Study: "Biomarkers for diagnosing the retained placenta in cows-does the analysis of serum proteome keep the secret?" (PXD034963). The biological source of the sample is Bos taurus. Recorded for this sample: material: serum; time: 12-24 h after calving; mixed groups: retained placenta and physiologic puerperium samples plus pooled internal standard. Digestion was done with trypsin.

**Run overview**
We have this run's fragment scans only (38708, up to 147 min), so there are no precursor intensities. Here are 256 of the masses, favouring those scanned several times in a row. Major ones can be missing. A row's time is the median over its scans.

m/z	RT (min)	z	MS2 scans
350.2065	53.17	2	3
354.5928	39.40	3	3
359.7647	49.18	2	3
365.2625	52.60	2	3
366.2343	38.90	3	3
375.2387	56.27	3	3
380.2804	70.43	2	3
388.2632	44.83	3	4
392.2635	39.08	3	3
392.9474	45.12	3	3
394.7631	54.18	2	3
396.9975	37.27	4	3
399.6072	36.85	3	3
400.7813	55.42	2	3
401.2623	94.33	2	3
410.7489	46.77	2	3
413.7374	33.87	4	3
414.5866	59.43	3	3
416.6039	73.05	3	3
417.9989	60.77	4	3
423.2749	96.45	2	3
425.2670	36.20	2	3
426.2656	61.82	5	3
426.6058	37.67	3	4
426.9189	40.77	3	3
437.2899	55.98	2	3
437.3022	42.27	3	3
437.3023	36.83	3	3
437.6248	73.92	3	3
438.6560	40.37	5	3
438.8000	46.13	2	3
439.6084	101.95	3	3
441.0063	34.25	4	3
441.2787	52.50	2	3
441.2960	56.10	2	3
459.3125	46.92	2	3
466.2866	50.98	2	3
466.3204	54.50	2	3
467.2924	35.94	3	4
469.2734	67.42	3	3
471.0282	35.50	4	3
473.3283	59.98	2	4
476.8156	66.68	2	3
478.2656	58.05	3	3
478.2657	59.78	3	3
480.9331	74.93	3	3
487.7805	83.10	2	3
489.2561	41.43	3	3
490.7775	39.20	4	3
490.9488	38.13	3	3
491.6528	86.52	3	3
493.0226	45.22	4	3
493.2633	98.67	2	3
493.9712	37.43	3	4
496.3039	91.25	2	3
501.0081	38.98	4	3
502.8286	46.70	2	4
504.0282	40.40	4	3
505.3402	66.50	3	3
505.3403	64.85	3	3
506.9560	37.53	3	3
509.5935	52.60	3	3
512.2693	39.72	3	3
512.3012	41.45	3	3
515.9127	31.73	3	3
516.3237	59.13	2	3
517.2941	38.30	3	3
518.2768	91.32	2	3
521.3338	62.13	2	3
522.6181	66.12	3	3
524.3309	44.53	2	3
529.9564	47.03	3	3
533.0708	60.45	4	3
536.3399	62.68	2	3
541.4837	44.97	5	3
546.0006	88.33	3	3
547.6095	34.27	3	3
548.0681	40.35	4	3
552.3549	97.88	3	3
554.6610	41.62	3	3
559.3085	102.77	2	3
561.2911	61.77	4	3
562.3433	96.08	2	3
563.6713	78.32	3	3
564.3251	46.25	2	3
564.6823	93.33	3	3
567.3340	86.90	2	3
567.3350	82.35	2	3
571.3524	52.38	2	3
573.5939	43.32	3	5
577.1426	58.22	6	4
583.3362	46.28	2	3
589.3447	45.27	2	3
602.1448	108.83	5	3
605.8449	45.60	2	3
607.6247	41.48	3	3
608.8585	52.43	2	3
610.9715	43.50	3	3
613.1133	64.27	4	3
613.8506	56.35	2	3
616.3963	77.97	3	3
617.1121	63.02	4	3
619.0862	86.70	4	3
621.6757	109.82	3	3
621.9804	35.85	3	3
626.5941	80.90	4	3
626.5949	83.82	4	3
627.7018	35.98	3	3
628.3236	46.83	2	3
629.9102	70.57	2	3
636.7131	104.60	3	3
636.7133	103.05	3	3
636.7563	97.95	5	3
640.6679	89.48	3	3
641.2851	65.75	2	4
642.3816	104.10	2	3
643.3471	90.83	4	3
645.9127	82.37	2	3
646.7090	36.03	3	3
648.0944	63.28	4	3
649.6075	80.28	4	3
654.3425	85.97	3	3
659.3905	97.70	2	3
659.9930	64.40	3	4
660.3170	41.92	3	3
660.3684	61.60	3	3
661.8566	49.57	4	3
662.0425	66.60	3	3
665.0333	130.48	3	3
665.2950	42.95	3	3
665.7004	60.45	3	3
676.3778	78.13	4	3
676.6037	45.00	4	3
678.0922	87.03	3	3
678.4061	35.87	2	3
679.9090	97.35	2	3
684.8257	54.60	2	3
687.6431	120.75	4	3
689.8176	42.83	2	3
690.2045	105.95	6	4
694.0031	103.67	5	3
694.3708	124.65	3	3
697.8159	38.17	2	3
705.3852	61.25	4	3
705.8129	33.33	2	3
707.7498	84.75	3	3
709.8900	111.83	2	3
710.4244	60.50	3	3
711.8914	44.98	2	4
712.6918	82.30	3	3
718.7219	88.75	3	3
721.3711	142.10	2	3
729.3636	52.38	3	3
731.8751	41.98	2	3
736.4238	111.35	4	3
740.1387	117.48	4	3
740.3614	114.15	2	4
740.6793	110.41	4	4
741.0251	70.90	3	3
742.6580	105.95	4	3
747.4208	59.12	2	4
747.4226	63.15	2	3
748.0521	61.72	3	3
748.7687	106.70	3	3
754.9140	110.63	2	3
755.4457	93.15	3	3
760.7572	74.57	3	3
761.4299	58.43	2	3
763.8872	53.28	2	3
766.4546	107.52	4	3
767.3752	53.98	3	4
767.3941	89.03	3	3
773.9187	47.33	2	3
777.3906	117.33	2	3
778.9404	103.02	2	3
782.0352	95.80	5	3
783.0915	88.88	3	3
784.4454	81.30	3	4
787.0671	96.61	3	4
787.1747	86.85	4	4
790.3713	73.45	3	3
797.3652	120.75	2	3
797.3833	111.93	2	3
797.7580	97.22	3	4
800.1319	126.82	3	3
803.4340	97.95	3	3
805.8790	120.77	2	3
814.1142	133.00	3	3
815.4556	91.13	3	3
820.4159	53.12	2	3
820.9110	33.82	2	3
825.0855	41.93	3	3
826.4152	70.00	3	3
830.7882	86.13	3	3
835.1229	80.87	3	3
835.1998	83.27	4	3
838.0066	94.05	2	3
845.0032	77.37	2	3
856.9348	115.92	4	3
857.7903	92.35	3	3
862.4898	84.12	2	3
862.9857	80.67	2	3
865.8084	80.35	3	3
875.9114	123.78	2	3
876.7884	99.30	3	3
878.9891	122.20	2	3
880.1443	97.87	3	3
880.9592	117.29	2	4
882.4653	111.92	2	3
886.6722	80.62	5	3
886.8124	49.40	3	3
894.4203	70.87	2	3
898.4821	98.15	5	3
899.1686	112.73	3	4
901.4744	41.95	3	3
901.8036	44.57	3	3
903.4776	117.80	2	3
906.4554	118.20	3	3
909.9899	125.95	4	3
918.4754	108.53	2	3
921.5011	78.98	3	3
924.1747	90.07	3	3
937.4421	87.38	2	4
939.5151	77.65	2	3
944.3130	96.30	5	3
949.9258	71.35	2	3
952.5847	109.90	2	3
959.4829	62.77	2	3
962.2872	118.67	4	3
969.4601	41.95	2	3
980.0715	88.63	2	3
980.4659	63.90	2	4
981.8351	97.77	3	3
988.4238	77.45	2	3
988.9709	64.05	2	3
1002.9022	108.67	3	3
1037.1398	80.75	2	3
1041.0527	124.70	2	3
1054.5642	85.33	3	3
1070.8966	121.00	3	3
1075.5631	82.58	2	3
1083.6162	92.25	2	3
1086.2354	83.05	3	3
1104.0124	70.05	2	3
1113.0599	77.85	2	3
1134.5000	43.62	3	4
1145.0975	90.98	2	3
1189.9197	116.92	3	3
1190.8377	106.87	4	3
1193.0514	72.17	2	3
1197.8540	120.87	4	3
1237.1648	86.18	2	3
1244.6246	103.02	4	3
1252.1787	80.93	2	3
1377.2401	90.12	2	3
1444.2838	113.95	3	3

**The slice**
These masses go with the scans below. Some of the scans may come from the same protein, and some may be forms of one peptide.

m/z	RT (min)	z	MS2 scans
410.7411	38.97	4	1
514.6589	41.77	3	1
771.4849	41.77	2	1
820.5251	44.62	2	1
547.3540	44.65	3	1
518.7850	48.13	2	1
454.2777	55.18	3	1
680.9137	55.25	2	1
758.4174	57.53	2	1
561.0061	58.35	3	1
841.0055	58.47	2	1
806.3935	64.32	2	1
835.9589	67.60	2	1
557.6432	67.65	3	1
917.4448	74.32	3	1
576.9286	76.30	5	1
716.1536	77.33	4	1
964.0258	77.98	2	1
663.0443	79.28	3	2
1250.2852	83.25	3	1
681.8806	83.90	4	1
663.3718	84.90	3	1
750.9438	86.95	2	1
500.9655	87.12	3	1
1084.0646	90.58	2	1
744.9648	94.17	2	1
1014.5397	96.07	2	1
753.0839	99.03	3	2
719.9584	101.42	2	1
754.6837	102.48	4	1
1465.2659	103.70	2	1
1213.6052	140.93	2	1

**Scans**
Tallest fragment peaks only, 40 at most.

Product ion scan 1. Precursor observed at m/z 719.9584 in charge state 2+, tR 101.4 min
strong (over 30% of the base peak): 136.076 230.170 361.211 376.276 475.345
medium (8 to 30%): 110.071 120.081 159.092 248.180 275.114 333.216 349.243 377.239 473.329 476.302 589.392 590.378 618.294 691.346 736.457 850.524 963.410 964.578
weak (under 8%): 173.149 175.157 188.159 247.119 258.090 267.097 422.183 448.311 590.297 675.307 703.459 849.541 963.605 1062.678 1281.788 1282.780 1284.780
Peaks accounted for: {"y1 +K[TMT6plex]": 376.276, "y2 +V": 475.345, "y3 +D": 590.378, "y4 +L": 703.459, "y5 +F": 850.524, "y6 +I": 963.605, "y7 +V": 1062.678, "b1 +[TMT6plex]-F": 377.239, "b2 +V": 476.302, "b3 +I": 589.392, "b4 +F": 736.457, "b5 +L": 849.541, "b6 +D": 964.578, "a1": 349.243, "a2": 448.311, "imm F": 120.081, "intact tag": 230.170}
Call: [TMT6plex]-FVIFLDVK[TMT6plex], 99%

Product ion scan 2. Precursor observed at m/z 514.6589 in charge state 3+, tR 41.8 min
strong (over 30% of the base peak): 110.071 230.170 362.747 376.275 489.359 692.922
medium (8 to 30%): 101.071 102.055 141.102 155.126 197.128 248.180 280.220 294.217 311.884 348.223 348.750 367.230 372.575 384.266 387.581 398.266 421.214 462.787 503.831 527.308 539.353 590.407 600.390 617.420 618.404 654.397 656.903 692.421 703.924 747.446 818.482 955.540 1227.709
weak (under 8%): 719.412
Peaks accounted for: {"y1 +K[TMT6plex]": 376.275, "y2 +L": 489.359, "y3 +E": 618.404, "y4 +E": 747.446, "y5 +A": 818.482, "y6 +H": 955.540, "b1++ +[TMT6plex]-K[TMT6plex]": 294.217, "b2++ +H": 362.747, "b3++ +A": 398.266, "b4++ +E": 462.787, "b5++ +E": 527.308, "y3-H2O": 600.390, "imm E": 102.055, "imm H": 110.071, "intact tag": 230.170}
Call: [TMT6plex]-K[TMT6plex]HAEELK[TMT6plex], 99%

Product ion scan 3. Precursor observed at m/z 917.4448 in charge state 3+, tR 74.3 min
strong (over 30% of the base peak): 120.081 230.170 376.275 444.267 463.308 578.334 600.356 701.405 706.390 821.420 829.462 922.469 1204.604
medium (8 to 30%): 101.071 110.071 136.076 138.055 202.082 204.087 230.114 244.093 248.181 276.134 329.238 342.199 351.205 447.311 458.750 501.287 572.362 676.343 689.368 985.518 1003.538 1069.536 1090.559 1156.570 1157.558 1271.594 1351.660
Peaks accounted for: {"y1 +K[TMT6plex]": 376.275, "y2 +S": 463.308, "y3 +D": 578.334, "y4 +Q": 706.390, "y5 +D": 821.420, "y6 +T": 922.469, "y7 +F": 1069.536, "y8 +S": 1156.570, "y9 +N[Deamidated]": 1271.594, "b1 +[TMT6plex]-V": 329.238, "b2 +D": 444.267, "b3 +G": 501.287, "b4 +V": 600.356, "b5 +T": 701.405, "b6 +Q": 829.462, "b9 +SSS": 1090.559, "b10 +N": 1204.604, "b11 +F": 1351.660, "y4-NH3": 689.368, "b8-H2O": 985.518, "a4": 572.362, "int. SN": 202.082, "int. TQ": 230.114, "int. QN[Deamidated]": 244.093, "int. FQ": 276.134, "imm Q": 101.071, "imm F": 120.081, "intact tag": 230.170}
Call: [TMT6plex]-VDGVTQSSSNFQN[Deamidated]SFTDQDSK[TMT6plex], 95%

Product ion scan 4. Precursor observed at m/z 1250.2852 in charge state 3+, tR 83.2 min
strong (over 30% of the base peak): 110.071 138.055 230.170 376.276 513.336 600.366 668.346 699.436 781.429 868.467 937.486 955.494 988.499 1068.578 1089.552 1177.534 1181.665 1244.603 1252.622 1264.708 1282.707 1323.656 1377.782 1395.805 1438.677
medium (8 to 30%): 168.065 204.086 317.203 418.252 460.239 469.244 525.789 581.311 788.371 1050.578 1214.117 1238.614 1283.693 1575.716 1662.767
Peaks accounted for: {"y1 +K[TMT6plex]": 376.276, "y2 +H": 513.336, "y3 +S": 600.366, "y4 +V": 699.436, "y6 +C[Carbamidomethyl]E": 988.499, "y7 +T": 1089.552, "y8 +Y": 1252.622, "y9 +A": 1323.656, "y10 +D": 1438.677, "y11++ +H": 788.371, "y12 +S": 1662.767, "y18++": 1177.534, "b1 +[TMT6plex]-S": 317.203, "b2 +T": 418.252, "b3 +Y": 581.311, "b4 +S": 668.346, "b5 +L": 781.429, "b6 +S": 868.467, "b7 +S": 955.494, "b8 +I": 1068.578, "b9 +L": 1181.665, "b10 +T": 1282.707, "b11 +L": 1395.805, "b7-H2O": 937.486, "b8-H2O": 1050.578, "b10-H2O": 1264.708, "b11-H2O": 1377.782, "p-NH3+++": 1244.603, "imm H": 110.071, "intact tag": 230.170}
Call: [TMT6plex]-STYSLSSILTLPSSEYQSHDAYTC[Carbamidomethyl]EVSHK[TMT6plex], 99%

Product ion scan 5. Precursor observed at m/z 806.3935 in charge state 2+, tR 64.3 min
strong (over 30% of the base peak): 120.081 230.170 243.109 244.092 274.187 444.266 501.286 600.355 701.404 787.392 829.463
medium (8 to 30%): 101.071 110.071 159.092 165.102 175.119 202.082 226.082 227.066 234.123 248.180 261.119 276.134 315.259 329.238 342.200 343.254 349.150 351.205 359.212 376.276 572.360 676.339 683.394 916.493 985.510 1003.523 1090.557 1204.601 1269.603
Relative to scan 3, the neutral mass is about 1138.54 Da lighter. Shared peaks include that scan's b1, b2, b3, b4, b5, b6, b9 and b10.
Peaks accounted for: {"y2 +QN": 261.119, "b1 +[TMT6plex]-V": 329.238, "b2 +D": 444.266, "b3 +G": 501.286, "b4 +V": 600.355, "b5 +T": 701.404, "b6 +Q": 829.463, "b7 +S": 916.493, "b8 +S": 1003.523, "b9 +S": 1090.557, "b10 +N": 1204.601, "y2-H2O": 243.109, "y2-NH3": 244.092, "b5-H2O": 683.394, "b8-H2O": 985.510, "a4": 572.360, "int. SN": 202.082, "int. FQ": 276.134, "int. SNF": 349.150, "imm Q": 101.071, "imm F": 120.081, "intact tag": 230.170}
Call: [TMT6plex]-VDGVTQSSSNFQN, 99%

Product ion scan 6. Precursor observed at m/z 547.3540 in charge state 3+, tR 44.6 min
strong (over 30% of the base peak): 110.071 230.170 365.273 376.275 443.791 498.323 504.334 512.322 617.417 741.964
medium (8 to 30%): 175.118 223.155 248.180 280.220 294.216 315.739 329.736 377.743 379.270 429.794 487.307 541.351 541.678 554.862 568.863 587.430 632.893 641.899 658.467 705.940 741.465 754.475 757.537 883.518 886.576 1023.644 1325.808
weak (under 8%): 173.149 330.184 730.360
Peaks accounted for: {"y1 +K[TMT6plex]": 376.275, "y2 +Q": 504.334, "y3 +I": 617.417, "y4 +H": 754.475, "y4++": 377.743, "y5 +E": 883.518, "b1 +[TMT6plex]-K[TMT6plex]": 587.430, "b1++": 294.216, "b2 +A": 658.467, "b2++": 329.736, "b3 +V": 757.537, "b3++": 379.270, "b4 +E": 886.576, "b4++": 443.791, "b5 +H": 1023.644, "b5++": 512.322, "b6++ +I": 568.863, "b7++ +Q": 632.893, "y2-NH3": 487.307, "p-H2O+++": 541.351, "p-NH3+++": 541.678, "imm H": 110.071, "intact tag": 230.170}
Call: [TMT6plex]-K[TMT6plex]AVEHIQK[TMT6plex], 99%

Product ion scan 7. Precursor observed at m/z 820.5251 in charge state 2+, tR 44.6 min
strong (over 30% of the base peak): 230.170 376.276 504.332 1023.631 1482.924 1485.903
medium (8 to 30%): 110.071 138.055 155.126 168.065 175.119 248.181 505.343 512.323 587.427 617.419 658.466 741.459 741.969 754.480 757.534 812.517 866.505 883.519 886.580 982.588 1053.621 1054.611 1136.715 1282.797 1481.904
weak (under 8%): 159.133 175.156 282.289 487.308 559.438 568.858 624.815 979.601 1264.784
The same neutral mass as scan 6, at another charge and at about the same time. Recurring here: scan 6's b5, b5++, b6++, y1, y2, y3, y4 and y5.
Peaks accounted for: {"y1 +K[TMT6plex]": 376.276, "y2 +Q": 504.332, "y3 +I": 617.419, "y4 +H": 754.480, "y5 +E": 883.519, "y6 +V": 982.588, "y7 +A": 1053.621, "b1 +[TMT6plex]-K[TMT6plex]": 587.427, "b2 +A": 658.466, "b3 +V": 757.534, "b4 +E": 886.580, "b5 +H": 1023.631, "b5++": 512.323, "b6 +I": 1136.715, "b6++": 568.858, "b7 +Q": 1264.784, "y2-NH3": 487.308, "y5-NH3": 866.505, "a1": 559.438, "imm H": 110.071, "intact tag": 230.170}
Call: [TMT6plex]-K[TMT6plex]AVEHIQK[TMT6plex], 99%

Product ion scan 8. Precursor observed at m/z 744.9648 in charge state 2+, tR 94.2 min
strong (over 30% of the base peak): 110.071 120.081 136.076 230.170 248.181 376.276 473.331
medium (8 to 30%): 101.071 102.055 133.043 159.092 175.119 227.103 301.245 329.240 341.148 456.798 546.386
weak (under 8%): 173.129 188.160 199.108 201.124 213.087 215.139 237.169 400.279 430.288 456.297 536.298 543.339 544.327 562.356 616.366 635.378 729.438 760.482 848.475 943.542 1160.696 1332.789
Peaks accounted for: {"y1 +K[TMT6plex]": 376.276, "y3 +GL": 546.386, "y5 +VD": 760.482, "y8 +TWL": 1160.696, "b1 +[TMT6plex]-V": 329.240, "b2 +T": 430.288, "b3 +W": 616.366, "b4 +L": 729.438, "b6 +VD": 943.542, "a1": 301.245, "imm W": 159.092, "intact tag": 230.170}
Call: [TMT6plex]-VTWLVDGLK[TMT6plex], 99%

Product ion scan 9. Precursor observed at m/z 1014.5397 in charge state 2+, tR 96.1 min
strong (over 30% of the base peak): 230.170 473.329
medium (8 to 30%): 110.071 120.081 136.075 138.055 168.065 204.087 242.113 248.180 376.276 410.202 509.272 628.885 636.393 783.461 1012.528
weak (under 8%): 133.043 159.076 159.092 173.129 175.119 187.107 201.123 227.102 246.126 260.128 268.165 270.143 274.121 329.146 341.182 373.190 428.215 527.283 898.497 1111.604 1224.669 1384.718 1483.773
Peaks accounted for: {"y1 +K[TMT6plex]": 376.276, "y2 +P": 473.329, "y3 +Y": 636.393, "y4 +F": 783.461, "y5 +D": 898.497, "y6 +N": 1012.528, "y7 +V": 1111.604, "y8 +L": 1224.669, "y9 +C[Carbamidomethyl]": 1384.718, "y10 +V": 1483.773, "b2 +TG": 159.076, "b3 +T": 260.128, "b3-H2O": 242.113, "b4-H2O": 341.182, "b5-H2O": 428.215, "b6-H2O": 527.283, "int. TV-CO": 173.129, "int. VS": 187.107, "int. TV": 201.123, "int. C[Carbamidomethyl]L-CO": 246.126, "int. C[Carbamidomethyl]L": 274.121, "int. VND": 329.146, "int. VC[Carbamidomethyl]L": 373.190, "imm F": 120.081, "imm C(cam)": 133.043, "imm Y": 136.075, "intact tag": 230.170}
Call: TGTVSVVC[Carbamidomethyl]LVNDFYPK[TMT6plex], 99%

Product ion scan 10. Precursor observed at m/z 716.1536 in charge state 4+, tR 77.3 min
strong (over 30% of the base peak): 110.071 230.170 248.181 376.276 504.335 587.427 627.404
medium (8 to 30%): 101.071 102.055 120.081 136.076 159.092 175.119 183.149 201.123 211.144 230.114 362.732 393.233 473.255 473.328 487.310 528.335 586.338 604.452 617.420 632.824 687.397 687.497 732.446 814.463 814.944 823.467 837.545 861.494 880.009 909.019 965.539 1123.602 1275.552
Peaks accounted for: {"y1 +K[TMT6plex]": 376.276, "y2 +Q": 504.335, "y3 +L": 617.420, "y4 +D": 732.446, "y5 +E": 861.494, "b3 +[TMT6plex]-QGL": 528.335, "b4 +V": 627.404, "b6 +PL": 837.545, "b14++": 823.467, "b15++ +L": 880.009, "b17++ +GN": 965.539, "y2-NH3": 487.310, "b14-H2O++": 814.463, "int. PL-CO": 183.149, "int. PL": 211.144, "imm Q": 101.071, "imm E": 102.055, "imm H": 110.071, "intact tag": 230.170}
Call: [TMT6plex]-QGLVPLVNSVHGSQLGNAEDLQK[TMT6plex], 99%

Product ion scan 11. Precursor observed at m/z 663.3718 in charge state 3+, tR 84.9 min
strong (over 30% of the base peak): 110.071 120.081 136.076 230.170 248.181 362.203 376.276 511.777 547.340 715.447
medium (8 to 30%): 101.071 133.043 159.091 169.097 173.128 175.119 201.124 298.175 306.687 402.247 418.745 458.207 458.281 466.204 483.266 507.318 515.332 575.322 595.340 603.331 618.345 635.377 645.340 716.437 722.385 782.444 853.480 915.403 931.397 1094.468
Peaks accounted for: {"y1 +K[TMT6plex]": 376.276, "y2 +M": 507.318, "y3 +Q": 635.377, "y4 +F": 782.444, "y5 +A": 853.480, "b2 +[TMT6plex]-LN[Deamidated]": 458.281, "b3 +H": 595.340, "b3++": 298.175, "b4++ +Q": 362.203, "b5++ +L": 418.745, "b6++ +E": 483.266, "b7++ +G": 511.777, "y3-NH3": 618.345, "imm Q": 101.071, "imm H": 110.071, "imm F": 120.081, "intact tag": 230.170}
Call: [TMT6plex]-LN[Deamidated]HQLEGLAFQMK[TMT6plex], 98%

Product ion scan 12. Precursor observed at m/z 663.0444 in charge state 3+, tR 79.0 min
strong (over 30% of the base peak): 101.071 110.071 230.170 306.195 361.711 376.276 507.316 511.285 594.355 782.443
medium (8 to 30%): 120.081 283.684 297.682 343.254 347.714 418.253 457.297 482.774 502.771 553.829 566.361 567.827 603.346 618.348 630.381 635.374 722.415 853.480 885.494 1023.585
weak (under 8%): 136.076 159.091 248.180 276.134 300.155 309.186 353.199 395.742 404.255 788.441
Against scan 11, the neutral mass is about 0.98 Da lighter. Recurring here: that scan's y1, y2, y3, y4 and y5. Moved by the same mass, divided by the ion's charge: that scan's b2 to 457.297, b3 to 594.355, b3++ to 297.682, b4++ to 361.711, b5++ to 418.253.
Peaks accounted for: {"y1 +K[TMT6plex]": 376.276, "y2 +M": 507.316, "y3 +Q": 635.374, "y4 +F": 782.443, "y5 +A": 853.480, "y7 +GL": 1023.585, "b1 +[TMT6plex]-L": 343.254, "b2 +N": 457.297, "b3 +H": 594.355, "b3++": 297.682, "b4 +Q": 722.415, "b4++": 361.711, "b5++ +L": 418.253, "b6++ +E": 482.774, "b7++ +G": 511.285, "b8++ +L": 567.827, "b9++ +A": 603.346, "y3-NH3": 618.348, "b4-NH3++": 353.199, "b7-NH3++": 502.771, "a3": 566.361, "int. FQ": 276.134, "int. LEG": 300.155, "imm Q": 101.071, "imm H": 110.071, "imm F": 120.081, "intact tag": 230.170}
Call: [TMT6plex]-LNHQLEGLAFQMK[TMT6plex], 99%

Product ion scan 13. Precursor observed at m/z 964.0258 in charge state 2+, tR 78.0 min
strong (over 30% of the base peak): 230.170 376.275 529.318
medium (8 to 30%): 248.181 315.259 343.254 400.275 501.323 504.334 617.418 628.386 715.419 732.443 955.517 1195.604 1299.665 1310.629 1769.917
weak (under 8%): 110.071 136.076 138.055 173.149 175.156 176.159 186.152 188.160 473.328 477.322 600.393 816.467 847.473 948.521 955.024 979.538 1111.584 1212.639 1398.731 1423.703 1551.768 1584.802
Peaks accounted for: {"y1 +K[TMT6plex]": 376.275, "y2 +Q": 504.334, "y3 +L": 617.418, "y4 +D": 732.443, "y5 +D": 847.473, "y6 +T": 948.521, "y7 +Y": 1111.584, "y8 +T": 1212.639, "y9 +S": 1299.665, "y10 +V": 1398.731, "y12 +GE": 1584.802, "b1 +[TMT6plex]-L": 343.254, "b2 +G": 400.275, "b3 +E": 529.318, "b4 +V": 628.386, "b5 +S": 715.419, "b6 +T": 816.467, "b7 +Y": 979.538, "b9 +TD": 1195.604, "b10 +D": 1310.629, "b11 +L": 1423.703, "b12 +Q": 1551.768, "y3-NH3": 600.393, "a1": 315.259, "a3": 501.323, "p-H2O++": 955.024, "p-NH3++": 955.517, "imm Y": 136.076, "intact tag": 230.170}
Call: [TMT6plex]-LGEVSTYTDDLQK[TMT6plex], 99%

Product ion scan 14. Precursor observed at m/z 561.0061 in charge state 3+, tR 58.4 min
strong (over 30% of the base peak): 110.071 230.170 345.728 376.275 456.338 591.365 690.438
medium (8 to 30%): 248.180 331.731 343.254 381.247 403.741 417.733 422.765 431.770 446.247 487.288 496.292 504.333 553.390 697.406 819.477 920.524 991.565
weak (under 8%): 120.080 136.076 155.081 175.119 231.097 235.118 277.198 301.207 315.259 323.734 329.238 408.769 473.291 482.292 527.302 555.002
Peaks accounted for: {"y1 +K[TMT6plex]": 376.275, "y2 +Q": 504.333, "y3 +S": 591.365, "y5 +EV": 819.477, "y6 +T": 920.524, "b1 +[TMT6plex]-L": 343.254, "b2 +L": 456.338, "b3 +P": 553.390, "b4++ +H": 345.728, "b5++ +A": 381.247, "b6++ +T": 431.770, "b7++ +E": 496.292, "b6-H2O++": 422.765, "b7-H2O++": 487.288, "a1": 315.259, "p-H2O+++": 555.002, "int. TE": 231.097, "int. PH": 235.118, "imm H": 110.071, "intact tag": 230.170}
Call: [TMT6plex]-LLPHATEVSQK[TMT6plex], 99%

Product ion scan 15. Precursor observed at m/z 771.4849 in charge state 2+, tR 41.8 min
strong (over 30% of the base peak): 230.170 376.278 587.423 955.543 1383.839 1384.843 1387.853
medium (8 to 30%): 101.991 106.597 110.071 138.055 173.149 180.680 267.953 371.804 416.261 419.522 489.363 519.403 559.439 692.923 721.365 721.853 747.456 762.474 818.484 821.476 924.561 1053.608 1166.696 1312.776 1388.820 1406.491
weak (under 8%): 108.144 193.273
Same neutral mass as scan 2, at another charge and at about the same time. Shared peaks include that scan's y1, y2, y4, y5 and y6.
Peaks accounted for: {"y1 +K[TMT6plex]": 376.278, "y2 +L": 489.363, "y4 +EE": 747.456, "y5 +A": 818.484, "y6 +H": 955.543, "b1 +[TMT6plex]-K[TMT6plex]": 587.423, "b4 +HAE": 924.561, "b5 +E": 1053.608, "b6 +L": 1166.696, "a1": 559.439, "p-H2O++": 762.474, "imm H": 110.071, "intact tag": 230.170}
Call: [TMT6plex]-K[TMT6plex]HAEELK[TMT6plex], 99%

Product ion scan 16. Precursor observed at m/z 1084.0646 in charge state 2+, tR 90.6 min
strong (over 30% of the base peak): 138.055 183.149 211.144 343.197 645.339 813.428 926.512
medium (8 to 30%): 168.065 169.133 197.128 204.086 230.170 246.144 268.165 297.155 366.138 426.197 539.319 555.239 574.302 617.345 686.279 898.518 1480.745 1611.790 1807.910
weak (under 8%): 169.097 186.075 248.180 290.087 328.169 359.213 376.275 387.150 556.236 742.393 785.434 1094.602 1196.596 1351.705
Peaks accounted for: {"y3 +LGG": 246.144, "y4 +P": 343.197, "y6 +PV": 539.319, "b1 +[TMT6plex]-E": 359.213, "b3 +SQ": 574.302, "b4 +A": 645.339, "b5 +P": 742.393, "b6 +A": 813.428, "b7 +L": 926.512, "b9 +PA": 1094.602, "b11 +QE": 1351.705, "b12 +E": 1480.745, "a4": 617.345, "a6": 785.434, "a7": 898.518, "int. AP": 169.097, "int. PV-CO": 169.133, "int. LP-CO": 183.149, "int. PV": 197.128, "int. LP": 211.144, "int. PLG": 268.165, "int. QAP": 297.155, "int. QEE": 387.150, "int. PAQE": 426.197, "int. PAQEE": 555.239, "intact tag": 230.170}
Call: [TMT6plex]-ESQAPALPAQEEM[Oxidation]PVPLGG via the M+1 peak, 65%; or [TMT6plex]-ESQAPALPAQEEMP[Oxidation]VPLGG via the M+1 peak, 25%

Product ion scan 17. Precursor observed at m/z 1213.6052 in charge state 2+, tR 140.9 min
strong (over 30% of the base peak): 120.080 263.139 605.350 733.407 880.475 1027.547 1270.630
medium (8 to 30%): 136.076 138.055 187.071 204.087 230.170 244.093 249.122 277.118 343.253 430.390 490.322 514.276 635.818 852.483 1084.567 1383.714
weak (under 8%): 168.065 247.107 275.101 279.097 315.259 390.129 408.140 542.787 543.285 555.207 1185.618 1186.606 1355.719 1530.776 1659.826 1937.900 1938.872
Peaks accounted for: {"y2 +PF": 263.139, "b1 +[TMT6plex]-L": 343.253, "b2 +F": 490.322, "b3 +D": 605.350, "b4 +Q": 733.407, "b5 +F": 880.475, "b6 +F": 1027.547, "b7 +G": 1084.567, "b9 +EG": 1270.630, "b10 +L": 1383.714, "b11 +F": 1530.776, "b12 +E": 1659.826, "b14 +YD": 1937.900, "a1": 315.259, "a5": 852.483, "a10": 1355.719, "int. GE": 187.071, "int. DQ": 244.093, "int. FE-CO": 249.122, "int. FE": 277.118, "int. YD": 279.097, "int. EYD-H2O": 390.129, "int. EYD": 408.140, "int. FEYD": 555.207, "imm F": 120.080, "imm Y": 136.076, "intact tag": 230.170}
Call: [TMT6plex]-LFDQFFGEGLFEYDLLPF, 99%

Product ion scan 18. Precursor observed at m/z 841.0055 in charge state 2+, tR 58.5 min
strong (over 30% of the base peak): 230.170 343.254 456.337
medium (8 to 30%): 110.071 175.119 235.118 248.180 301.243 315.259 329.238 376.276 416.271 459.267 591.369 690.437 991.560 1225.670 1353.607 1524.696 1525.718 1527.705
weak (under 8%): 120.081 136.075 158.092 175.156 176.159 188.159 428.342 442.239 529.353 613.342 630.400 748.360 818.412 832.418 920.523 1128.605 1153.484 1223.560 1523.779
The same neutral mass as scan 14, in a different charge state and at about the same time. Shared peaks include scan 14's b1, b2, y1, y3 and y6.
Peaks accounted for: {"y1 +K[TMT6plex]": 376.276, "y3 +SQ": 591.369, "y6 +TEV": 920.523, "y8 +HA": 1128.605, "y9 +P": 1225.670, "y9++": 613.342, "b1 +[TMT6plex]-L": 343.254, "b2 +L": 456.337, "b4 +PH": 690.437, "b7 +ATE": 991.560, "a1": 315.259, "a2": 428.342, "imm H": 110.071, "intact tag": 230.170}
Call: [TMT6plex]-LLPHATEVSQK[TMT6plex], 99%

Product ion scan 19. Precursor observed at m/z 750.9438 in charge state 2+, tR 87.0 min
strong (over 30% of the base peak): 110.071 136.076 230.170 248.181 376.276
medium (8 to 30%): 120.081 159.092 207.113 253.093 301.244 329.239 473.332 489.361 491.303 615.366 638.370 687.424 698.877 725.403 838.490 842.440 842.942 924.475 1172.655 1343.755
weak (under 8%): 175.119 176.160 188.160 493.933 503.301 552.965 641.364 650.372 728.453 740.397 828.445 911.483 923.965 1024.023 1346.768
Peaks accounted for: {"y1 +K[TMT6plex]": 376.276, "y2 +L": 489.361, "y8": 1172.655, "b1 +[TMT6plex]-V": 329.239, "b3 +SS": 503.301, "b4 +F": 650.372, "b6 +FN": 911.483, "y4-NH3": 687.424, "a1": 301.244, "imm F": 120.081, "intact tag": 230.170}
Call: [TMT6plex]-VSSFFNTLK[TMT6plex], 99%

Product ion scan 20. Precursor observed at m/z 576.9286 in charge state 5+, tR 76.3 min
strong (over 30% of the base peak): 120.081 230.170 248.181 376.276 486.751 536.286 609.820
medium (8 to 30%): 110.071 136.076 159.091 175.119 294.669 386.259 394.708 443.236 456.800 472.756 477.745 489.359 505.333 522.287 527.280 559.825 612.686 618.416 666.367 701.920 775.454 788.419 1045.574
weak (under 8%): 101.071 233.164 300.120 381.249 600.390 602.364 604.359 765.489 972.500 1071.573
Peaks accounted for: {"y1 +K[TMT6plex]": 376.276, "y2 +L": 489.359, "y7": 1045.574, "y8++ +K[TMT6plex]": 701.920, "y9++ +F": 775.454, "b3++ +[TMT6plex]-RSD": 294.669, "b5++ +AE": 394.708, "b6++ +P": 443.236, "b7 +S": 972.500, "b7++": 486.751, "b8 +V": 1071.573, "b8++": 536.286, "b9++ +F": 609.820, "b10++ +L": 666.367, "b12+++ +FK[TMT6plex]": 612.686, "y3-NH3": 600.390, "b7-H2O++": 477.745, "b8-H2O++": 527.280, "int. PSD": 300.120, "int. FK[TMT6plex]": 505.333, "int. LFK[TMT6plex]": 618.416, "int. FLFK[TMT6plex]": 765.489, "imm Q": 101.071, "imm F": 120.081, "intact tag": 230.170}
Call: [TMT6plex]-RSDAEPSVFLFK[TMT6plex]PSDEQLK[TMT6plex], 99%

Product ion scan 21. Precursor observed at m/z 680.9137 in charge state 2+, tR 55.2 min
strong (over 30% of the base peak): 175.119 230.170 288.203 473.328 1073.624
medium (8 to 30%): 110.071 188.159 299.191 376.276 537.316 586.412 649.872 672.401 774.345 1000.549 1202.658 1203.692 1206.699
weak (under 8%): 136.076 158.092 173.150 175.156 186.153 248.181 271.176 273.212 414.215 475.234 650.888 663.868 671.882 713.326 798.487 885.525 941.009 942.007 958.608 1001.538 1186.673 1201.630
Peaks accounted for: {"y1 +R": 175.119, "y2 +L": 288.203, "b5": 1073.624, "b5++": 537.316, "y1-NH3": 158.092, "y2-NH3": 271.176, "p-NH3++": 672.401, "intact tag": 230.170}
Call: [TMT6plex]-K[TMT6plex]ELEDLR, 85%

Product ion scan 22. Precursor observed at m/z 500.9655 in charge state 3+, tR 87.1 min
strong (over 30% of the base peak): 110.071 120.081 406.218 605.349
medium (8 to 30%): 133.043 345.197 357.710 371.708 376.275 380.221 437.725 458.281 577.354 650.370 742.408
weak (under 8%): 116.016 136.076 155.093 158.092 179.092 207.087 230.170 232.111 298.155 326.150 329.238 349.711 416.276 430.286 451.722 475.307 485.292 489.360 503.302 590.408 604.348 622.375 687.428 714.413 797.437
The same neutral mass as scan 19, in a different charge state and at about the same time. Shared peaks include that scan's b1, b3, b4, y1 and y2.
Peaks accounted for: {"y1 +K[TMT6plex]": 376.275, "y2 +L": 489.360, "y3 +T": 590.408, "b1 +[TMT6plex]-V": 329.238, "b3 +SS": 503.302, "b4 +F": 650.370, "b5 +F": 797.437, "y4-NH3": 687.428, "b3-H2O": 485.292, "a3": 475.307, "a4": 622.375, "imm F": 120.081, "intact tag": 230.170}
Call: [TMT6plex]-VSSFFNTLK[TMT6plex], 99%

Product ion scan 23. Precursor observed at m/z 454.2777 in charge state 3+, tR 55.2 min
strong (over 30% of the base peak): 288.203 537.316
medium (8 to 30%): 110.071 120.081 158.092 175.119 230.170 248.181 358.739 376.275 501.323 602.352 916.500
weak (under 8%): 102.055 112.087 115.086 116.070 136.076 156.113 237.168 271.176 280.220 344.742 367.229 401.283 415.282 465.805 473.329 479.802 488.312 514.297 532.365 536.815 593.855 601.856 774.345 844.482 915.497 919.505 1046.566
Same neutral mass as scan 21, at another charge and at about the same time. Shared peaks include that scan's b5++, y1 and y2.
Peaks accounted for: {"y1 +R": 175.119, "y2 +L": 288.203, "b2++ +[TMT6plex]-K[TMT6plex]E": 358.739, "b3++ +L": 415.282, "b4++ +E": 479.802, "b5++ +D": 537.316, "b6++ +L": 593.855, "y1-NH3": 158.092, "y2-NH3": 271.176, "imm E": 102.055, "imm R-NH3": 112.087, "intact tag": 230.170}
Call: [TMT6plex]-K[TMT6plex]ELEDLR, 95%

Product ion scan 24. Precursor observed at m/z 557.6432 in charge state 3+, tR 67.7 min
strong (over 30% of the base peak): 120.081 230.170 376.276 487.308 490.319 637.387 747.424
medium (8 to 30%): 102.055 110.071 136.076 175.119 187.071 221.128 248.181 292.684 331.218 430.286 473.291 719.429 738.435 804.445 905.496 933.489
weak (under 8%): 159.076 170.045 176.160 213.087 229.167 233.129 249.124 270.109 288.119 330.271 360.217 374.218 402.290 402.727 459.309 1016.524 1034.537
Peaks accounted for: {"y1 +K[TMT6plex]": 376.276, "y2 +N": 490.319, "y3 +F": 637.387, "y4 +T": 738.435, "b1 +[TMT6plex]-T": 331.218, "b2 +V": 430.286, "b3 +G": 487.308, "b5 +PY": 747.424, "b6 +G": 804.445, "b7 +E": 933.489, "b8 +T": 1034.537, "y2-NH3": 473.291, "b8-H2O": 1016.524, "a2": 402.290, "a3": 459.309, "a5": 719.429, "a7": 905.496, "int. GE-CO": 159.076, "int. GE": 187.071, "int. TF-CO": 221.128, "int. TF": 249.124, "int. GET-H2O": 270.109, "int. GET": 288.119, "imm E": 102.055, "imm F": 120.081, "imm Y": 136.076, "intact tag": 230.170}
Call: [TMT6plex]-TVGPYGETFNK[TMT6plex], 99%

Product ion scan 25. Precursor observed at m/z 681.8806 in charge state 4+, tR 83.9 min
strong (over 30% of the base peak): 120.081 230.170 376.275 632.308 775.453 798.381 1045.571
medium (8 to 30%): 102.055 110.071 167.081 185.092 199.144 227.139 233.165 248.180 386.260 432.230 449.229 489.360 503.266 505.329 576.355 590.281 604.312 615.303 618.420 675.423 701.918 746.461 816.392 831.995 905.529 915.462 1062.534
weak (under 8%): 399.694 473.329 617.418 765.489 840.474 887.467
Relative to scan 20, the neutral mass is about 156.11 Da lighter. The peaks in common include that scan's y1, y2, y7, y8++ and y9++. Shifted by that mass: that scan's b7 to 816.392 (b6 here), b8 to 915.462 (b7 here).
Peaks accounted for: {"y1 +K[TMT6plex]": 376.275, "y2 +L": 489.360, "y3 +Q": 617.418, "y4 +E": 746.461, "y7 +PSD": 1045.571, "y8++ +K[TMT6plex]": 701.918, "y9++ +F": 775.453, "y10++ +L": 831.995, "y11++ +F": 905.529, "b2 +[TMT6plex]-SD": 432.230, "b3 +A": 503.266, "b4 +E": 632.308, "b6 +PS": 816.392, "b7 +V": 915.462, "b8 +F": 1062.534, "b11++ +LFK[TMT6plex]": 840.474, "b6-H2O": 798.381, "a4": 604.312, "a7": 887.467, "int. PS-H2O": 167.081, "int. PS": 185.092, "int. LFK[TMT6plex]": 618.420, "int. FLFK[TMT6plex]": 765.489, "imm E": 102.055, "imm F": 120.081, "intact tag": 230.170}
Call: [TMT6plex]-SDAEPSVFLFK[TMT6plex]PSDEQLK[TMT6plex], 99%

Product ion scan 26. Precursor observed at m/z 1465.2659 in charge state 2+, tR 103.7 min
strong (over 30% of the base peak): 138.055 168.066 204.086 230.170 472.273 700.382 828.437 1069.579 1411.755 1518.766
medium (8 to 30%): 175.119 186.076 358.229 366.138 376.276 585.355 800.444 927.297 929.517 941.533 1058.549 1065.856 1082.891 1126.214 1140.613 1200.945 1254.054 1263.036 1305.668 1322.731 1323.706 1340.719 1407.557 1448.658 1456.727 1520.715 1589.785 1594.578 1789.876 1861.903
Peaks accounted for: {"y1 +R": 175.119, "y8": 929.517, "y9 +E": 1058.549, "y13": 1518.766, "y14 +A": 1589.785, "y16 +SL": 1789.876, "b1 +[TMT6plex]-Q": 358.229, "b2 +N": 472.273, "b3 +L": 585.355, "b4 +D": 700.382, "b5 +Q": 828.437, "b6 +L": 941.533, "b7 +Q": 1069.579, "b8 +A": 1140.613, "b10 +SL": 1340.719, "b11 +A": 1411.755, "b10-H2O": 1322.731, "b10-NH3": 1323.706, "a5": 800.444, "p-NH3++": 1456.727, "intact tag": 230.170}
Call: [TMT6plex]-QNLDQLQASLAPYAEELQATVNQR, 99%

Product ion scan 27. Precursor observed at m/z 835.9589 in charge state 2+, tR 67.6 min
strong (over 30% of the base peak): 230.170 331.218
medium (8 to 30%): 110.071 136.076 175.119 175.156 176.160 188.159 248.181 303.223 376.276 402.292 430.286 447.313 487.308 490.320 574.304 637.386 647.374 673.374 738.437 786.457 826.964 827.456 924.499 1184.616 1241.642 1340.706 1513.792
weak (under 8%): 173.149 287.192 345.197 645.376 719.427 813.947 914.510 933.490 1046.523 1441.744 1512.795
Same neutral mass as scan 24, at another charge and at about the same time. The peaks in common include scan 24's b1, b2, b3, b7, y1, y2, y3 and y4.
Peaks accounted for: {"y1 +K[TMT6plex]": 376.276, "y2 +N": 490.320, "y3 +F": 637.386, "y4 +T": 738.437, "y6 +GE": 924.499, "y8 +PY": 1184.616, "y9 +G": 1241.642, "y10 +V": 1340.706, "b1 +[TMT6plex]-T": 331.218, "b2 +V": 430.286, "b3 +G": 487.308, "b7": 933.490, "a1": 303.223, "a2": 402.292, "p-H2O++": 826.964, "p-NH3++": 827.456, "imm Y": 136.076, "intact tag": 230.170}
Call: [TMT6plex]-TVGPYGETFNK[TMT6plex], 99%

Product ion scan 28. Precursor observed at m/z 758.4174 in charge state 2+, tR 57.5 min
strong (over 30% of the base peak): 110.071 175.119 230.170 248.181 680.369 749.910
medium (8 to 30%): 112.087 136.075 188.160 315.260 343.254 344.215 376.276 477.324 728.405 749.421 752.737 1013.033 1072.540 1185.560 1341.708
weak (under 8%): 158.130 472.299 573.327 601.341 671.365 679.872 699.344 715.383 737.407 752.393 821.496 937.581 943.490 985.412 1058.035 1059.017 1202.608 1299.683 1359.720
Peaks accounted for: {"y1 +R": 175.119, "b1 +[TMT6plex]-I": 343.254, "b2 +E": 472.299, "b3 +E": 601.341, "b4 +N": 715.383, "b6 +VE": 943.490, "b7 +E": 1072.540, "b9 +LR": 1341.708, "b9++": 671.365, "a1": 315.260, "p-H2O++": 749.421, "p-NH3++": 749.910, "imm R-NH3": 112.087, "intact tag": 230.170}
Call: [TMT6plex]-IEENVEELRR, 99%

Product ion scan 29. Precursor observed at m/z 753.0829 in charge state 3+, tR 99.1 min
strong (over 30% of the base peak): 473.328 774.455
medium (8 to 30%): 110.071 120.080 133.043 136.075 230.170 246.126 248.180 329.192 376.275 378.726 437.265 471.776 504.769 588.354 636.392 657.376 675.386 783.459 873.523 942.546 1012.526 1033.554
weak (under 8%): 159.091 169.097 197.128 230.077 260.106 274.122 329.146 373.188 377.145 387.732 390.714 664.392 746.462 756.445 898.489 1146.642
Compared with scan 9, this peptide measures about 229.16 Da heavier. The peaks in common include scan 9's y1, y2, y3, y4, y5 and y6.
Peaks accounted for: {"y1 +K[TMT6plex]": 376.275, "y2 +P": 473.328, "y3 +Y": 636.392, "y4 +F": 783.459, "y5 +D": 898.489, "y6 +N": 1012.526, "b4": 588.354, "b5 +S": 675.386, "b6 +V": 774.455, "b7 +V": 873.523, "b8 +C[Carbamidomethyl]": 1033.554, "b9 +L": 1146.642, "b5-H2O": 657.376, "b6-H2O": 756.445, "a6": 746.462, "int. ND": 230.077, "int. C[Carbamidomethyl]L-CO": 246.126, "int. VC[Carbamidomethyl]": 260.106, "int. C[Carbamidomethyl]L": 274.122, "int. VND": 329.146, "int. VC[Carbamidomethyl]L": 373.188, "int. NDF": 377.145, "imm F": 120.080, "imm C(cam)": 133.043, "imm Y": 136.075, "intact tag": 230.170}
Call: [TMT6plex]-TGTVSVVC[Carbamidomethyl]LVNDFYPK[TMT6plex], 99%

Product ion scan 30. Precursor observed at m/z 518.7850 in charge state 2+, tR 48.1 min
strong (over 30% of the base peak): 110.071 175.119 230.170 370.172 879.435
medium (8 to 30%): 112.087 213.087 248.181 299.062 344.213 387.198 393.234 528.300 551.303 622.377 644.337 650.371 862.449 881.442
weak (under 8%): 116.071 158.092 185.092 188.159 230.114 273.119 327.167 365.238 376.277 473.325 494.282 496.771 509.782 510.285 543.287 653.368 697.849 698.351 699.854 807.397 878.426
Peaks accounted for: {"y1 +R": 175.119, "y3 +PD": 387.198, "y5 +GV": 543.287, "y6 +T": 644.337, "b1 +[TMT6plex]-Y": 393.234, "b2 +T": 494.282, "b3 +G": 551.303, "b4 +V": 650.371, "b6 +PD": 862.449, "y1-NH3": 158.092, "y2-NH3": 273.119, "y3-NH3": 370.172, "a1": 365.238, "a4": 622.377, "p-H2O++": 509.782, "int. PD-CO": 185.092, "int. PD": 213.087, "imm R-NH3": 112.087, "intact tag": 230.170, "p-H2O++ isotope": 510.285}
Call: [TMT6plex]-YTGVPDR, 99%

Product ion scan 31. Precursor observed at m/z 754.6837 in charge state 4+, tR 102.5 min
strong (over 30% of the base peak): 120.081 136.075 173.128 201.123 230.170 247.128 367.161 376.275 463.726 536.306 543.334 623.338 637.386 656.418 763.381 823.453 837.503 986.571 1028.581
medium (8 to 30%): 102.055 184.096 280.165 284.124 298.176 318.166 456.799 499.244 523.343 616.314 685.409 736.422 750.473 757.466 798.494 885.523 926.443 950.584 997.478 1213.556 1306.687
Peaks accounted for: {"y1 +K[TMT6plex]": 376.275, "y2 +C[Carbamidomethyl]": 536.306, "y3 +S": 623.338, "y4 +I": 736.422, "b3 +[TMT6plex]-DVV": 543.334, "b4 +L": 656.418, "b5 +T": 757.466, "b6 +Q": 885.523, "b7 +T": 986.571, "int. PLS-H2O": 280.165, "int. PGE": 284.124, "int. PLS": 298.176, "imm E": 102.055, "intact tag": 230.170}
Call: [TMT6plex]-DVVLTQTPLSLSVIPGETVTISC[Carbamidomethyl]K[TMT6plex], 90%
Apparently also in the isolation window: [TMT6plex]-DAEAFYASEVLSINFK[TMT6plex] (3+, m/z 754.74): y2 523.343, b4 616.314, y3 637.386, y4 750.473, b5 763.381, y5 837.503, b6 926.443, y6 950.584, b7 997.478, b9 1213.556

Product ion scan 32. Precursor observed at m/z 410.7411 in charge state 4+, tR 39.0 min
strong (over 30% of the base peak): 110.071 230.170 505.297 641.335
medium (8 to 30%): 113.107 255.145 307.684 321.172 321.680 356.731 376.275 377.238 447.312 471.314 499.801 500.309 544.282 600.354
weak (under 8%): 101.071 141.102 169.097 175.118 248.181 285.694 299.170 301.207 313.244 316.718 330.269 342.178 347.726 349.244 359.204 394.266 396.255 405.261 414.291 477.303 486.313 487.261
Peaks accounted for: {"y1 +R": 175.118, "y3 +SP": 359.204, "y4 +Q": 487.261, "y5 +G": 544.282, "y6 +P": 641.335, "y6++": 321.172, "y7++ +K[TMT6plex]": 499.801, "b1 +[TMT6plex]-F": 377.238, "b2 +Q": 505.297, "b3++ +H": 321.680, "b4++ +K[TMT6plex]": 500.309, "y2-NH3": 255.145, "y3-NH3": 342.178, "a1": 349.244, "a2": 477.303, "imm Q": 101.071, "imm H": 110.071, "intact tag": 230.170}
Call: [TMT6plex]-FQHK[TMT6plex]PGQSPR, 99%

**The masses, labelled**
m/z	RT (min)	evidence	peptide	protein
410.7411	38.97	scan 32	[TMT6plex]-FQHK[TMT6plex]PGQSPR	IGK
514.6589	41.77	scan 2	[TMT6plex]-K[TMT6plex]HAEELK[TMT6plex]	APOA4
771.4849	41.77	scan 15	[TMT6plex]-K[TMT6plex]HAEELK[TMT6plex]	APOA4
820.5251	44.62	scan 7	[TMT6plex]-K[TMT6plex]AVEHIQK[TMT6plex]	APOA4
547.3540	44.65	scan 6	[TMT6plex]-K[TMT6plex]AVEHIQK[TMT6plex]	APOA4
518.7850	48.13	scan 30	[TMT6plex]-YTGVPDR	a variant or close relative of IGK
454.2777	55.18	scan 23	[TMT6plex]-K[TMT6plex]ELEDLR	APOA4 (or a close relative)
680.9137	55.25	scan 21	[TMT6plex]-K[TMT6plex]ELEDLR	APOA4 (or a close relative)
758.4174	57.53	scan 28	[TMT6plex]-IEENVEELRR	APOA4
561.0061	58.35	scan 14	[TMT6plex]-LLPHATEVSQK[TMT6plex]	APOA4
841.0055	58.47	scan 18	[TMT6plex]-LLPHATEVSQK[TMT6plex]	APOA4
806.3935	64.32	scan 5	[TMT6plex]-VDGVTQSSSNFQN	IGK
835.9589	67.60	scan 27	[TMT6plex]-TVGPYGETFNK[TMT6plex]	APOA4
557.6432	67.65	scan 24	[TMT6plex]-TVGPYGETFNK[TMT6plex]	APOA4
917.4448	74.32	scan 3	[TMT6plex]-VDGVTQSSSNFQN[Deamidated]SFTDQDSK[TMT6plex]	IGK
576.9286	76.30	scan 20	[TMT6plex]-RSDAEPSVFLFK[TMT6plex]PSDEQLK[TMT6plex]	IGK
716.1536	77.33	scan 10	[TMT6plex]-QGLVPLVNSVHGSQLGNAEDLQK[TMT6plex]	APOA4
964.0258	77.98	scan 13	[TMT6plex]-LGEVSTYTDDLQK[TMT6plex]	APOA4
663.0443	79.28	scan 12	[TMT6plex]-LNHQLEGLAFQMK[TMT6plex]	APOA4
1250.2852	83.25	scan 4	[TMT6plex]-STYSLSSILTLPSSEYQSHDAYTC[Carbamidomethyl]EVSHK[TMT6plex]	IGK
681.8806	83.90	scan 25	[TMT6plex]-SDAEPSVFLFK[TMT6plex]PSDEQLK[TMT6plex]	IGK
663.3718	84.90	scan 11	[TMT6plex]-LN[Deamidated]HQLEGLAFQMK[TMT6plex]	APOA4
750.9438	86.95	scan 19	[TMT6plex]-VSSFFNTLK[TMT6plex]	APOA4
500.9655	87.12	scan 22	[TMT6plex]-VSSFFNTLK[TMT6plex]	APOA4
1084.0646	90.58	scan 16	[TMT6plex]-ESQAPALPAQEEM[Oxidation]PVPLGG via the M+1 peak (site uncertain)	APOA4
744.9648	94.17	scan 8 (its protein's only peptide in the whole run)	[TMT6plex]-VTWLVDGLK[TMT6plex]	Ig-like domain-containing protein (A0AAA9U1D2) (rests on one peptide)
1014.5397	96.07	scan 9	TGTVSVVC[Carbamidomethyl]LVNDFYPK[TMT6plex]	IGK
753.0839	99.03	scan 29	[TMT6plex]-TGTVSVVC[Carbamidomethyl]LVNDFYPK[TMT6plex]	IGK
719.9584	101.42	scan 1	[TMT6plex]-FVIFLDVK[TMT6plex]	CRYAA
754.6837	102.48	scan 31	[TMT6plex]-DVVLTQTPLSLSVIPGETVTISC[Carbamidomethyl]K[TMT6plex]	IGK
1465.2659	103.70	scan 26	[TMT6plex]-QNLDQLQASLAPYAEELQATVNQR	APOA4
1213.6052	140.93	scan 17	[TMT6plex]-LFDQFFGEGLFEYDLLPF	CRYAA

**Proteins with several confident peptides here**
- Scans 1 and 17: 2 peptides of Alpha-crystallin A chain (CRYAA, P02470). These scans cover residues 22-39 and 71-78 of its 173 residues.
- Scans 2, 6, 7, 10, 11, 12, 13, 14, 15, 16, 18, 19, 21, 22, 23, 24, 26, 27 and 28: 12 peptides of Apolipoprotein A-IV (APOA4, Q32PJ2). These scans cover residues 44-51, 66-78, 104-110, 113-123, 170-193, 212-221, 234-253, 265-287, 306-316, 351-359 and 362-380 of its 380 residues. 1 of the peptides could also come from a close relative.
- Scans 3, 4, 5, 9, 20, 25, 29, 30, 31 and 32: 9 peptides of IGK protein (IGK, Q05B55) or of its close relatives.